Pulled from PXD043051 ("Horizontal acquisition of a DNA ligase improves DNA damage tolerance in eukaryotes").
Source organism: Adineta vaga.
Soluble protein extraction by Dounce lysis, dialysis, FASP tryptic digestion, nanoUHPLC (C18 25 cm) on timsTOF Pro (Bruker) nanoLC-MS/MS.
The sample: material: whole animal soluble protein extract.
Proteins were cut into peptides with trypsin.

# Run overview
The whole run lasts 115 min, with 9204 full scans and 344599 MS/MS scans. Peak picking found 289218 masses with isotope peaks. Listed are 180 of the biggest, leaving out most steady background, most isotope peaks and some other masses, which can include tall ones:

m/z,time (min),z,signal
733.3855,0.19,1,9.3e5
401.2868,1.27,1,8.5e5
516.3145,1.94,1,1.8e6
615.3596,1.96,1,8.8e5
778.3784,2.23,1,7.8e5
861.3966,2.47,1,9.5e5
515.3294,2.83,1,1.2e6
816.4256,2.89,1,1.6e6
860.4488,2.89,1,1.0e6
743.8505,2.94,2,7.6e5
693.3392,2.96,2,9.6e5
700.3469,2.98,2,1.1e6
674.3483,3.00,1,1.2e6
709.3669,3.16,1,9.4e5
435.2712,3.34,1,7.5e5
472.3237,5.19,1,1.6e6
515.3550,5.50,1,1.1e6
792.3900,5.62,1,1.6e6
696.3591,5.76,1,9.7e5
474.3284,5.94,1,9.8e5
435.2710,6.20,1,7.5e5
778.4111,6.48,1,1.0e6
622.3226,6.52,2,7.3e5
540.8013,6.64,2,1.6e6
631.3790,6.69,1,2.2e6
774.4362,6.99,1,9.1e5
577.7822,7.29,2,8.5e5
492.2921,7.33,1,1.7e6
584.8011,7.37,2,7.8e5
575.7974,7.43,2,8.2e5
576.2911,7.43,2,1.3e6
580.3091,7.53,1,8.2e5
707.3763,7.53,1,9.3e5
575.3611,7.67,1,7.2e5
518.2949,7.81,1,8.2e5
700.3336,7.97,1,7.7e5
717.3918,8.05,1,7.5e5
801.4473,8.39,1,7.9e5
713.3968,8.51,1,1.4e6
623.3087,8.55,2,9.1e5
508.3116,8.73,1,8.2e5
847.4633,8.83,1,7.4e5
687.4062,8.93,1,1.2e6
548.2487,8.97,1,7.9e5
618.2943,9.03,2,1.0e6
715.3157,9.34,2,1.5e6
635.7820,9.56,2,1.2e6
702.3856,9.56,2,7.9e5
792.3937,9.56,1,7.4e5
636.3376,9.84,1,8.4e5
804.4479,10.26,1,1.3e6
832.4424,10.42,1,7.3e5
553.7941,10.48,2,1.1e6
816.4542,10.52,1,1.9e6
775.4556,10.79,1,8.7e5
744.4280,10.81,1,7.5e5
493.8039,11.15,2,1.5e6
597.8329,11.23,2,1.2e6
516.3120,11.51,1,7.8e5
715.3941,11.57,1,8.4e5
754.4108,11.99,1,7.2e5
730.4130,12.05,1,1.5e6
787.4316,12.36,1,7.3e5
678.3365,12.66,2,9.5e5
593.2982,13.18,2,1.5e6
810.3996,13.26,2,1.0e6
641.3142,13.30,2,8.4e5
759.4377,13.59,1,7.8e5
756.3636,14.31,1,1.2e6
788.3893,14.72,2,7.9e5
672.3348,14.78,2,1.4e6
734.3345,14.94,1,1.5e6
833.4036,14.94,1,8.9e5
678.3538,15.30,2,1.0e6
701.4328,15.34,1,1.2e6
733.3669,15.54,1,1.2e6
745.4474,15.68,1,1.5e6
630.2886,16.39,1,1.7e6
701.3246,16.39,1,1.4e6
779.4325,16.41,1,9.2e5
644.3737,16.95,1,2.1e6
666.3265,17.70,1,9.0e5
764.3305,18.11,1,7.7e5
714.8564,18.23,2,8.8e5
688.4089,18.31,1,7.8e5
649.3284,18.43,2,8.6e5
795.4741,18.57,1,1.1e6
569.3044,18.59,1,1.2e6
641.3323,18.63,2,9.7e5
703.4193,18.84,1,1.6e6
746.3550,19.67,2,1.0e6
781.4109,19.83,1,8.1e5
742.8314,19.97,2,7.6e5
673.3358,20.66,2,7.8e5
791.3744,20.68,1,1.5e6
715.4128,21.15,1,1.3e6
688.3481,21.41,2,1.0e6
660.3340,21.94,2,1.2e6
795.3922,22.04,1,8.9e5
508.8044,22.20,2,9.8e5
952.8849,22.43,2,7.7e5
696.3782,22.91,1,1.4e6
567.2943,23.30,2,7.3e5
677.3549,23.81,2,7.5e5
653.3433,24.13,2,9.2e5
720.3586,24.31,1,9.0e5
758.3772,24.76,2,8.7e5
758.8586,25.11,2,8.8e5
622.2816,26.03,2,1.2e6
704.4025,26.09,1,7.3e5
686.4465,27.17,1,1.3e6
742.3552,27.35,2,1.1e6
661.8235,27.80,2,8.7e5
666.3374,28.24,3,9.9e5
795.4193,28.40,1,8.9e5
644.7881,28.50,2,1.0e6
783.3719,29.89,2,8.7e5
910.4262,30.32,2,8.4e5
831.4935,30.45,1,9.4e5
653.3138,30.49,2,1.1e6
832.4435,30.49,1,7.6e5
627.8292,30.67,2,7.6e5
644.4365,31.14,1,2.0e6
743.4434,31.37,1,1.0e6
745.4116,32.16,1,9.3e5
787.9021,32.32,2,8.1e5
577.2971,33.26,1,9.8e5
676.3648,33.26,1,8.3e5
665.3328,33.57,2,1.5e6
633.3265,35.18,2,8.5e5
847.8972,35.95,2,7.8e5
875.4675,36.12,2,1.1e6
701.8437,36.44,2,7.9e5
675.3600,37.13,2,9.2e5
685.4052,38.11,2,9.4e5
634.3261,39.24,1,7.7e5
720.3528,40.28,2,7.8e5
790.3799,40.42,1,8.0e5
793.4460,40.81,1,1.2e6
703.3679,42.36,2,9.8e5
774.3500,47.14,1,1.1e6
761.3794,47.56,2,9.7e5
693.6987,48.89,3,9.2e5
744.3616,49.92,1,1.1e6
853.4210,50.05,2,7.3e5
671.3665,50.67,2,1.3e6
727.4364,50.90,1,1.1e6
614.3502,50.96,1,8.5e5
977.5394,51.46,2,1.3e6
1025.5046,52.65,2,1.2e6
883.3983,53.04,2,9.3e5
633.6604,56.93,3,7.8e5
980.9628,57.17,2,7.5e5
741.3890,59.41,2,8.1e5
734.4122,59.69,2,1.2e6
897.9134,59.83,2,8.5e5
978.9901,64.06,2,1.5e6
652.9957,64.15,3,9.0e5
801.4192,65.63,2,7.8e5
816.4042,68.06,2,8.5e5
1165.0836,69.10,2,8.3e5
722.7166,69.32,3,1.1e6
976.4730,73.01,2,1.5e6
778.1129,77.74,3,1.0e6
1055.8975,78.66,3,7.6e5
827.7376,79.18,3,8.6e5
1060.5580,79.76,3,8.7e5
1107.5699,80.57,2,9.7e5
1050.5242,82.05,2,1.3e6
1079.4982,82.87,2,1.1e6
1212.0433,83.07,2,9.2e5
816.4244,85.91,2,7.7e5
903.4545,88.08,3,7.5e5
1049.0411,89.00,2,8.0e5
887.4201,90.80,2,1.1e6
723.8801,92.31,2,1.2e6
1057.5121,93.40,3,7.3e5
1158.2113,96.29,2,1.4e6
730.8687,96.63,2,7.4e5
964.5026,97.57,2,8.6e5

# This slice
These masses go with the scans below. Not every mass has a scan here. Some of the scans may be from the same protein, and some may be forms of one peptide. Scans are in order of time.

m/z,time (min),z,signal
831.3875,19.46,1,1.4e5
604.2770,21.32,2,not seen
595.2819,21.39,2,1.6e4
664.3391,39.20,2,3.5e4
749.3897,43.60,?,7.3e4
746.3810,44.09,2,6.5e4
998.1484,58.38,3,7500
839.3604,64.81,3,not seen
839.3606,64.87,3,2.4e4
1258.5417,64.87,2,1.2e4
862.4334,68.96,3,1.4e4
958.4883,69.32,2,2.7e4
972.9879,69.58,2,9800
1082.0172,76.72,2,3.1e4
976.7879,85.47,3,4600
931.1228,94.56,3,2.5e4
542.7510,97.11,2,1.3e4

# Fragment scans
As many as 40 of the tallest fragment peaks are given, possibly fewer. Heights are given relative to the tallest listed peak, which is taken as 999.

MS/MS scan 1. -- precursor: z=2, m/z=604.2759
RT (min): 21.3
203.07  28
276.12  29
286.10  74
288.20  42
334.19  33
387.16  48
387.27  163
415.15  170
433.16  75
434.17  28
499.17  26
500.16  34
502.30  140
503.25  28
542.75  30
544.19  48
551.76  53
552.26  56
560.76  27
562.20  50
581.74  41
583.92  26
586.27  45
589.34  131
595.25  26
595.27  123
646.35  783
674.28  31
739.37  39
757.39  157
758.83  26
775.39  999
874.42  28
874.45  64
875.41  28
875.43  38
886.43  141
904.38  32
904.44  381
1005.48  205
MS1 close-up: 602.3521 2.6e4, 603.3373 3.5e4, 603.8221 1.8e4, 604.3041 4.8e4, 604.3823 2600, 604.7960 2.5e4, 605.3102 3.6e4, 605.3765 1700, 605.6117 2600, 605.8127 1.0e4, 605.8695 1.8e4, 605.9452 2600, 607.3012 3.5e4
Candidate sequences:
1. SDTEEGSDVLR | secure
Ions assigned:
b2	203.07
a3	276.12
b3-H2O	286.10
y2	288.20
y3	387.27
b4-H2O	415.15
b4	433.16
y4	502.30
y9 2+	503.25
b5-H2O	544.19
y10-H2O 2+	551.76
y10-H2O 2+ isotope	552.26
y10 2+	560.76
b5	562.20
y5	589.34
precursor-H2O 2+	595.27
y6	646.35
y7-H2O	757.39
y7	775.39
y8-H2O	886.43
y8	904.44
y9	1005.48

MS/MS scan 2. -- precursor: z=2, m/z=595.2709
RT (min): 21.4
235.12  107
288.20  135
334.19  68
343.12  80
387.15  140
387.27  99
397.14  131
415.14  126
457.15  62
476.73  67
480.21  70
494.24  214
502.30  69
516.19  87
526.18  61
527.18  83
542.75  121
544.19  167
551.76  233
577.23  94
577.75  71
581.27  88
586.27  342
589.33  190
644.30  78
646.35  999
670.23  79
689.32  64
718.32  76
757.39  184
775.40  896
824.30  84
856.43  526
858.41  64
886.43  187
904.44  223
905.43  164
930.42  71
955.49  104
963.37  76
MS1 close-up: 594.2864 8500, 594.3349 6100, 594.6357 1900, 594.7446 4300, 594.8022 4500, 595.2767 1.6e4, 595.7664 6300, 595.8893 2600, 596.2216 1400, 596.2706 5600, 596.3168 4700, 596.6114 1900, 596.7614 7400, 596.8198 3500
Relative to scan 1, this peptide measures about 18.01 Da lighter. Recurring here: scan 1's y2, y3, y4, y5, y6, y7 and y8. Shifted by that mass, divided by the ion's charge: that scan's b4 to 415.14, b5 to 544.19, y9 2+ to 494.24, y10 2+ to 551.76.
Candidate sequences:
1. SDT[-18.0106]EEGSDVLR | uncertain
2. SDTE[-18.0106]EGSDVLR | outside chance
3. SD[-18.0106]TEEGSDVLR | outside chance
4. S[-18.0106]DTEEGSDVLR | outside chance
Ions assigned, assuming the first:
y2	288.20
a4	387.15
y3	387.27
b4-H2O	397.14
b4	415.14
internal DT[-18.0106]EE	457.15
y9 2+	494.24
y4	502.30
b5-H2O	526.18
y10-H2O 2+	542.75
b5	544.19
y10 2+	551.76
precursor-H2O 2+	586.27
y5	589.33
y6	646.35
b7-H2O	670.23
y7-H2O	757.39
y7	775.40
y8-H2O	886.43
y8	904.44

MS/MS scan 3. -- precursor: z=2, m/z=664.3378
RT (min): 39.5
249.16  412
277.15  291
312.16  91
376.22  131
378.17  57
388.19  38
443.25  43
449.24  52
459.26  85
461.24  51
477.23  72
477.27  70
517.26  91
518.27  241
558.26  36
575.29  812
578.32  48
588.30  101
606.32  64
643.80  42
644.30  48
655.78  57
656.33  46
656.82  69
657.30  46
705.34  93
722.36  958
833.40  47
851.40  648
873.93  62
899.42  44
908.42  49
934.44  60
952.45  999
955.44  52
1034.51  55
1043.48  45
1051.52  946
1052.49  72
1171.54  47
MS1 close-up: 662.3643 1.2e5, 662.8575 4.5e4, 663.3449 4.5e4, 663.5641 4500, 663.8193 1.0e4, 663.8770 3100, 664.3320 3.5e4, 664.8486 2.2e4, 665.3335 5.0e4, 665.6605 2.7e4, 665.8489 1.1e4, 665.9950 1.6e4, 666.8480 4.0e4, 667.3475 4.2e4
Candidate sequences:
1. YIVTEFGGSQAR | secure
Ions assigned:
a2	249.16
b2	277.15
b3	376.22
internal TEF	378.17
internal IVTE	443.25
b4-H2O	459.26
y4	461.24
b4	477.27
y10-H2O 2+	517.26
y5	518.27
y6-NH3	558.26
y6	575.29
a5	578.32
b5-H2O	588.30
b5	606.32
y7-NH3	705.34
y7	722.36
y8-H2O	833.40
y8	851.40
y9-H2O	934.44
y9	952.45
y10	1051.52

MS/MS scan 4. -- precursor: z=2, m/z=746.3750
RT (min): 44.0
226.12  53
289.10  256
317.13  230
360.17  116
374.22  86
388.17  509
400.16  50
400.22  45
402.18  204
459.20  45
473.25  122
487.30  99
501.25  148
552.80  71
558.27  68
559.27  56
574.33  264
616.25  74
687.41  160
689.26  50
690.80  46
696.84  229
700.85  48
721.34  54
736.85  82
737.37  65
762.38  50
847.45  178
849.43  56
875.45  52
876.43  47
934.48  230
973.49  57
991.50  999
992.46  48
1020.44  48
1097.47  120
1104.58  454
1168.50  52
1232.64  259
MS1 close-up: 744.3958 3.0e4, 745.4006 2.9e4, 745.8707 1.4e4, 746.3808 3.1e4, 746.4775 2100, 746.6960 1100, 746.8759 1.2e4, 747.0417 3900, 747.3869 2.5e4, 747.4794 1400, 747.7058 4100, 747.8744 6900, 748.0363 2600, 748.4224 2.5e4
Candidate sequences:
1. VC[+57.0215]GAIGSC[+71.0371]VSLAQR | favoured
Ions assigned:
internal C[+57.0215]GA	289.10
b3	317.13
a4	360.17
y3	374.22
b4	388.17
internal SLAQ	400.22
internal C[+57.0215]GAI	402.18
a5	473.25
y4	487.30
b5	501.25
y10 2+	552.80
b6	558.27
y5	574.33
y13 2+	696.84
precursor-H2O 2+	737.37
y7	847.45
y8	934.48
y9-H2O	973.49
y9	991.50
y10	1104.58
y12	1232.64

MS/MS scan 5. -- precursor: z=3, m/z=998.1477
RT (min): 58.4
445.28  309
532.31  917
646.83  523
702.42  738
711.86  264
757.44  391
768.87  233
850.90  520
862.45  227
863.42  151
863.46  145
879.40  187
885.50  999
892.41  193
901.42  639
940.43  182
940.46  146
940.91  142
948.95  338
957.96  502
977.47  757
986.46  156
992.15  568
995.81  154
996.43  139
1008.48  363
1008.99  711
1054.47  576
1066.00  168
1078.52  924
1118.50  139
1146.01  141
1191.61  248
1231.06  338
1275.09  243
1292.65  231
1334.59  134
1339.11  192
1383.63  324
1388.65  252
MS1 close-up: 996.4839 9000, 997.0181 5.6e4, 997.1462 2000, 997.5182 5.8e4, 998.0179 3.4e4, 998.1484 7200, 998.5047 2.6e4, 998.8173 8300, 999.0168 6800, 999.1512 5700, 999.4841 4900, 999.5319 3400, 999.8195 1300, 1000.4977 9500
Candidate sequences: no confident match

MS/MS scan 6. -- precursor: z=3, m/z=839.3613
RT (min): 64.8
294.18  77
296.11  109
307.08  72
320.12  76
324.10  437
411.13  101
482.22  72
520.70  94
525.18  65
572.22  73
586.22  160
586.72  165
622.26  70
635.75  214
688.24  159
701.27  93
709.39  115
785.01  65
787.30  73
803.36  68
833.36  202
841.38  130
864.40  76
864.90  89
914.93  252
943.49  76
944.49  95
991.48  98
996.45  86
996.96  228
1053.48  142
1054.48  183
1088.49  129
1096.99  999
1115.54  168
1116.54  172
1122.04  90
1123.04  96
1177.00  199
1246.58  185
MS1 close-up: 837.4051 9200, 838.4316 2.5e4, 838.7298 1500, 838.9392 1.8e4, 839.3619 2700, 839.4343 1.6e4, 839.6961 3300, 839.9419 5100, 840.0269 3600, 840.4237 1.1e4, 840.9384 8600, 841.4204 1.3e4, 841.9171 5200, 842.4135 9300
Candidate sequences:
1. YC[+57.0215]SNYTGGHMVMGDSFNTSLFK | secure
Ions assigned:
y2	294.18
a2	296.11
b2	324.10
b3	411.13
b9 2+	520.70
b4	525.18
b10 2+	586.22
b10 2+ isotope	586.72
b11 2+	635.75
b5	688.24
b12 2+	701.27
y6	709.39
y21 3+	785.01
b14 2+	787.30
precursor-H2O 3+	833.36
y16 2+	864.40
y16 2+ isotope	864.90
y17 2+	914.93
y8	943.49
y18 2+	996.45
y19 2+	1053.48
y20-NH3 2+	1088.49
y20 2+	1096.99
y10	1115.54
y10 isotope	1116.54
y21 2+	1177.00
y11	1246.58

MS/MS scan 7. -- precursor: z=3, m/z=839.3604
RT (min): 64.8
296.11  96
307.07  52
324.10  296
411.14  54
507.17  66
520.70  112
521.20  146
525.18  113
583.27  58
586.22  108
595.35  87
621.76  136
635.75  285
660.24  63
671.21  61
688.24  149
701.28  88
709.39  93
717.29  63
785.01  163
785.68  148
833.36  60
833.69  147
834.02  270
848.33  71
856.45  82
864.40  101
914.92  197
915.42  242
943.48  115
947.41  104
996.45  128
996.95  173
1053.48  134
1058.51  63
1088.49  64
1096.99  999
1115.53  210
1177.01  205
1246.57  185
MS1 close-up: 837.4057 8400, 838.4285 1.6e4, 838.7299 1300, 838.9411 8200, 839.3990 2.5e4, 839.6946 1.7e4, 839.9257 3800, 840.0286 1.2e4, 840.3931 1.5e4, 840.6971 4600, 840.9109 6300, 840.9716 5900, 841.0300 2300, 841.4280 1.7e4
Same precursor as scan 6 and at about the same time. The peaks in common include scan 6's y11, y16 2+, y17 2+, y18 2+, y19 2+, y20 2+, y21 2+ and y21 3+.
Candidate sequences:
1. YC[+57.0215]SNYTGGHMVMGDSFNTSLFK | secure
Ions assigned:
a2	296.11
b2	324.10
b3	411.14
b4-H2O	507.17
b9 2+	520.70
b9 2+ isotope	521.20
b4	525.18
b10 2+	586.22
y5	595.35
b11 2+	635.75
a5	660.24
b5-NH3	671.21
b5	688.24
b12 2+	701.28
y6	709.39
y21 3+	785.01
precursor-H2O 3+	833.36
precursor-NH3 3+	833.69
precursor-NH3 3+ isotope	834.02
y7	856.45
y16 2+	864.40
y17 2+	914.92
y17 2+ isotope	915.42
y8	943.48
y18 2+	996.45
y18 2+ isotope	996.95
y19 2+	1053.48
y9	1058.51
y20-NH3 2+	1088.49
y20 2+	1096.99
y10	1115.53
y21 2+	1177.01
y11	1246.57

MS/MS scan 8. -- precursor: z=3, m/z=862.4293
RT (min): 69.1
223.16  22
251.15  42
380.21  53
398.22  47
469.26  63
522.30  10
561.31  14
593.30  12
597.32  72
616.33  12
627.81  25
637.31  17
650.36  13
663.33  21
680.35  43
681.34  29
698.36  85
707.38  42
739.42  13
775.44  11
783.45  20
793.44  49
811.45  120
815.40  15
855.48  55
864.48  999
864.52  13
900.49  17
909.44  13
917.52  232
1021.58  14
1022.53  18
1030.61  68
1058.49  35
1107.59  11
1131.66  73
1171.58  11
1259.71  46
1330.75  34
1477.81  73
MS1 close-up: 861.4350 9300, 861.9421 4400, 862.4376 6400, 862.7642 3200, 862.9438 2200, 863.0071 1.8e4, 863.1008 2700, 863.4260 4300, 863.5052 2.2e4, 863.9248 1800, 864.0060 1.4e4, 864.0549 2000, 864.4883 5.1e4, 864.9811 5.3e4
Candidate sequences:
1. SAVNGHVIDLYSSALDQTGLHEMK | uncertain
Ions assigned:
b13-H2O 2+	663.33
y7	815.40
y9	1058.49
y10	1171.58

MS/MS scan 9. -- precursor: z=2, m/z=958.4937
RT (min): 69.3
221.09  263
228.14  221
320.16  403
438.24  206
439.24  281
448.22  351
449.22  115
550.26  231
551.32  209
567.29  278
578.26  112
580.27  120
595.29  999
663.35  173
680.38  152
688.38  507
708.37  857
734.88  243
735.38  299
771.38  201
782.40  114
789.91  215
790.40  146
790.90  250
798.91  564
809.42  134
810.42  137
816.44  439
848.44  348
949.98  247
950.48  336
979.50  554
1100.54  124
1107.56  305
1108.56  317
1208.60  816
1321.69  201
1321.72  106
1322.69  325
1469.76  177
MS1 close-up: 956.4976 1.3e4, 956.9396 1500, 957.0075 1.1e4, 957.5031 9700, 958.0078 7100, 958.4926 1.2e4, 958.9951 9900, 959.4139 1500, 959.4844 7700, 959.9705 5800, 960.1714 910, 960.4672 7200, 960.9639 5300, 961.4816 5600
Candidate sequences:
1. GYVQFITQYQHLSGFK | secure
Ions assigned:
b2	221.09
internal VQ	228.14
b3	320.16
y4	438.24
b4	448.22
y5	551.32
a5	567.29
b5-NH3	578.26
b5	595.29
a6	680.38
y6	688.38
b6	708.37
y12 2+	734.88
y12 2+ isotope	735.38
y13-H2O 2+	789.91
y13-NH3 2+	790.40
y13-NH3 2+ isotope	790.90
y13 2+	798.91
b7	809.42
b7 isotope	810.42
y7	816.44
y14 2+	848.44
precursor-NH3 2+	949.98
precursor-NH3 2+ isotope	950.48
y8	979.50
b9	1100.54
y9	1107.56
y9 isotope	1108.56
y10	1208.60
y11	1321.69

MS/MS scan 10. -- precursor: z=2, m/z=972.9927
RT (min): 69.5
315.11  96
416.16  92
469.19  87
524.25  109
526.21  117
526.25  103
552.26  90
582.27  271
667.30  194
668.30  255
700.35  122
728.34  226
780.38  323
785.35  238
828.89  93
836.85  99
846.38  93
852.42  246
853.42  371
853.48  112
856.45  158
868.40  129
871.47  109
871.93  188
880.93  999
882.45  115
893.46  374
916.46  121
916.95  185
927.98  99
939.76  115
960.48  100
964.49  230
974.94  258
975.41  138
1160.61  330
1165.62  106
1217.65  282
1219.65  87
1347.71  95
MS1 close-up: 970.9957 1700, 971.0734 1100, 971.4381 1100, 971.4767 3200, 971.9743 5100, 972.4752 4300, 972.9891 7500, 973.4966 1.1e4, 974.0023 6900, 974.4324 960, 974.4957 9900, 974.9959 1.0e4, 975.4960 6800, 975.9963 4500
Candidate sequences:
1. IAGPC[+57.0215]TQGPGIIIDEEFK | secure
Ions assigned:
internal GPC[+57.0215]	315.11
internal GPC[+57.0215]T	416.16
y4	552.26
b6-H2O	582.27
y5	667.30
a7	700.35
b7	728.34
y6	780.38
b8	785.35
y15 2+	852.42
y16-H2O 2+	871.93
y16 2+	880.93
y7	893.46
y17 2+	916.46
precursor-NH3 2+	964.49
y10	1160.61
b12	1165.62
y11	1217.65

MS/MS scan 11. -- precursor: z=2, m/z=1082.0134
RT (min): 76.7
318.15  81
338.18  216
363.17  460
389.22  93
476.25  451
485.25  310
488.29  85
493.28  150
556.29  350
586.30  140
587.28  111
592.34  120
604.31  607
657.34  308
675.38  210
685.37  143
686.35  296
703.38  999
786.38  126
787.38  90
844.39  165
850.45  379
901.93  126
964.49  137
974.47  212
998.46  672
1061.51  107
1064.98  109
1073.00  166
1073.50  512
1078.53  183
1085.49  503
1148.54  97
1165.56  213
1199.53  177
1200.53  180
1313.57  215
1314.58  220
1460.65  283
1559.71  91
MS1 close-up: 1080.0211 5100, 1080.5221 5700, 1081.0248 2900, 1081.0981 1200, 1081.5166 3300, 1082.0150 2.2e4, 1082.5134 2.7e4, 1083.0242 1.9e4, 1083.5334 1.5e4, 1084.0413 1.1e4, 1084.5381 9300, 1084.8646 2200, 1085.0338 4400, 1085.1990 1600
Candidate sequences:
1. SQFLQVFNNSPDETAFYR | secure
Ions assigned:
y2	338.18
b3	363.17
internal QFL	389.22
b4	476.25
y3	485.25
internal FLQV	488.29
y4	556.29
b5-H2O	586.30
b5-NH3	587.28
b5	604.31
y5	657.34
a6	675.38
b6-H2O	685.37
b6-NH3	686.35
b6	703.38
y6	786.38
y14 2+	844.39
b7	850.45
b8	964.49
y16 2+	974.47
y8	998.46
b9-NH3	1061.51
precursor-H2O 2+	1073.00
precursor-NH3 2+	1073.50
b9	1078.53
y9	1085.49
b10-NH3	1148.54
b10	1165.56
y10	1199.53
y10 isotope	1200.53
y11	1313.57
y11 isotope	1314.58
y12	1460.65
y13	1559.71

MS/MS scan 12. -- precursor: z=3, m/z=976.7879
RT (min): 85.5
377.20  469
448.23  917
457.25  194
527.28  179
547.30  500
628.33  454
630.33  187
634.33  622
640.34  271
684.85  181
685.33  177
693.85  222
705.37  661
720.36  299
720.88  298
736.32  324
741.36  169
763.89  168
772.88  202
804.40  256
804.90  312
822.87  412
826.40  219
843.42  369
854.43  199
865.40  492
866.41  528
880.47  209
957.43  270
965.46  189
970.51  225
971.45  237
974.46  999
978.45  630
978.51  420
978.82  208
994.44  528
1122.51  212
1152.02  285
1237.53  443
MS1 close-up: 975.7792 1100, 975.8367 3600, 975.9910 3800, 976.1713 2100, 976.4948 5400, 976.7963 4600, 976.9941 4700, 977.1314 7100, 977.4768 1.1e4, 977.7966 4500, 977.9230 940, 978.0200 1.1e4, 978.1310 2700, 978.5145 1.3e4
Candidate sequences:
1. NLIDATTNMP[+15.9949]TIAASFDQEC[+71.0371]ASVAMAR | uncertain
Ions assigned:
y3	377.20
y4	448.23
b5	527.28
y5	547.30
b6	628.33
y6	634.33
y7	705.37
b8-NH3	826.40
b8	843.42
b9-NH3	957.43
b9	974.46

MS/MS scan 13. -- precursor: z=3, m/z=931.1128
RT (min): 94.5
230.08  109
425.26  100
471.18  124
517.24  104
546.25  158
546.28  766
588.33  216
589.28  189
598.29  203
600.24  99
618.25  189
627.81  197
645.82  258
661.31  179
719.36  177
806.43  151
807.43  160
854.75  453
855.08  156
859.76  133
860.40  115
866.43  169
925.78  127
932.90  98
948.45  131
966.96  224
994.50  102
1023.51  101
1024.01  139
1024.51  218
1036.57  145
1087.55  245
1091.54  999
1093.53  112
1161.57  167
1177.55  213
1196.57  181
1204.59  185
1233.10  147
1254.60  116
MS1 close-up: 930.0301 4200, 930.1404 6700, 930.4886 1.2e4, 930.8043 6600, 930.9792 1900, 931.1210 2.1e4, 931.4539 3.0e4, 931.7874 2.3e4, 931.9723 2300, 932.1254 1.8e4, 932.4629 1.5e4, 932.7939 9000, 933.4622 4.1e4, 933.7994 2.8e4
Candidate sequences:
1. DNPGSFQLTDTFTLYPQFMYHLR | secure
Ions assigned:
y3	425.26
b5	471.18
internal PGSFQ	517.24
y8 2+	546.28
y4	588.33
b6-H2O	600.24
b6	618.25
y9 2+	627.81
y5	719.36
y21 3+	854.75
y6	866.43
y15 2+	966.96
y7	994.50
y16 2+	1023.51
y16 2+ isotope	1024.01
y16 2+ 2nd isotope	1024.51
y17 2+	1087.55
y8	1091.54
y19 2+	1204.59
y20 2+	1233.10
y9	1254.60

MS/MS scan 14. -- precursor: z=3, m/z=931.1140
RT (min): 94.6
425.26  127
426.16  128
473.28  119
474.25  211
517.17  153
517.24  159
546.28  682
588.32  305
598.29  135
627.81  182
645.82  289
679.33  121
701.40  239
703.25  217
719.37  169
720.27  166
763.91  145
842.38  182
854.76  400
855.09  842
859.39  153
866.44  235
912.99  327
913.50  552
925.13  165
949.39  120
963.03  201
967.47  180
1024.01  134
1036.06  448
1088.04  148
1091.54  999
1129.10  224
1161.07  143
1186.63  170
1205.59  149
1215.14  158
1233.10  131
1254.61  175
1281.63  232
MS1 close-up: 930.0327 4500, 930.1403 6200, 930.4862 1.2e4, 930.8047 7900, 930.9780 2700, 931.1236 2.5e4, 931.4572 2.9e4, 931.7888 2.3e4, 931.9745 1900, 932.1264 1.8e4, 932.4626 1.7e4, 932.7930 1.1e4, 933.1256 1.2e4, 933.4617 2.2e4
The same precursor as scan 13 and at about the same time. Shared peaks include scan 13's y4, y5, y6, y8, y8 2+, y9, y9 2+ and y20 2+.
Candidate sequences:
1. DNPGSFQLTDTFTLYPQFMYHLR | probable
Ions assigned:
y3	425.26
internal PGSFQ	517.24
y8 2+	546.28
y4	588.32
y9 2+	627.81
y5	719.37
b8-NH3	842.38
b8	859.39
y6	866.44
y8	1091.54
y18 2+	1161.07
y20 2+	1233.10
y9	1254.61
y21 2+	1281.63

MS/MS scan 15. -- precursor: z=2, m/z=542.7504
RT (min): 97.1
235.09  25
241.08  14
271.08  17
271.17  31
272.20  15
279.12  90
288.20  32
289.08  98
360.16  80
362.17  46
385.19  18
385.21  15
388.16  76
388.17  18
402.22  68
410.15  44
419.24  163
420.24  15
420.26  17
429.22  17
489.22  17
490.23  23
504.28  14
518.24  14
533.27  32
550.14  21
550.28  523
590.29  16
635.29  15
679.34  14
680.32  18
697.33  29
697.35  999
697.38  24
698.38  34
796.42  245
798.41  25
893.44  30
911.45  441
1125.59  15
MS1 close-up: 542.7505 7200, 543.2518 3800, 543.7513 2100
Candidate sequences:
1. [+42.0106]-MDVFMMIR | secure
Ions assigned:
b2-H2O	271.08
internal FM	279.12
y2	288.20
b2	289.08
a3	360.16
internal DVF	362.17
b3	388.16
y3-NH3	402.22
internal FMM	410.15
y3	419.24
y4	550.28
y5-NH3	680.32
y5	697.35
y6	796.42
y7-H2O	893.44
y7	911.45

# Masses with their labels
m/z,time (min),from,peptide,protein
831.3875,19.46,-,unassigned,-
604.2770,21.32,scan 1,SDTEEGSDVLR,Protein transport protein SEC23 (A0A813YPM8)
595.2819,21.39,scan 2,SDT[-18.0106]EEGSDVLR (site uncertain),Protein transport protein SEC23 (A0A813YPM8)
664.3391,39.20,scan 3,YIVTEFGGSQAR,Protein transport protein SEC23 (A0A813YPM8)
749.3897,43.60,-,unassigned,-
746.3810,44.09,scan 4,VC[+57.0215]GAIGSC[+71.0371]VSLAQR (uncertain),"Protein transport protein SEC23 (A0A813YPM8), if the peptide is right"
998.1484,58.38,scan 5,unassigned,-
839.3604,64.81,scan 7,YC[+57.0215]SNYTGGHMVMGDSFNTSLFK,Protein transport protein SEC23 (A0A813YPM8)
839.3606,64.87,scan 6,YC[+57.0215]SNYTGGHMVMGDSFNTSLFK,Protein transport protein SEC23 (A0A813YPM8)
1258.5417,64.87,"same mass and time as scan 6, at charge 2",YC[+57.0215]SNYTGGHMVMGDSFNTSLFK,Protein transport protein SEC23 (A0A813YPM8)
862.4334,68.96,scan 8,SAVNGHVIDLYSSALDQTGLHEMK (uncertain),"Protein transport protein SEC23 (A0A813YPM8), if the peptide is right"
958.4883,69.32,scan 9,GYVQFITQYQHLSGFK,Protein transport protein SEC23 (A0A813YPM8)
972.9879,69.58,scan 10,IAGPC[+57.0215]TQGPGIIIDEEFK,Protein transport protein SEC23 (A0A813YPM8)
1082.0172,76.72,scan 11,SQFLQVFNNSPDETAFYR,Protein transport protein SEC23 (A0A813YPM8)
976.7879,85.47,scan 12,NLIDATTNMP[+15.9949]TIAASFDQEC[+71.0371]ASVAMAR (only a guess),"Protein transport protein SEC23 (A0A813YPM8), if the peptide is right"
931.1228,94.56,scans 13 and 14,DNPGSFQLTDTFTLYPQFMYHLR,Protein transport protein SEC23 (A0A813YPM8)
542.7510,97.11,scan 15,[+42.0106]-MDVFMMIR,Ubiquitin-like domain-containing protein (A0A814L2U5)

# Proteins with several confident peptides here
- Scans 1, 2, 3, 6, 7, 9, 10, 11, 13 and 14: 7 peptides of Protein transport protein SEC23 (EDS130_LOCUS9115, A0A813YPM8, Adineta ricciae). These scans cover residues 295-312, 367-388, 485-500, 542-552, 571-593, 595-612 and 713-724 of its 772 residues. Scans 4, 8 and 12 may belong here too.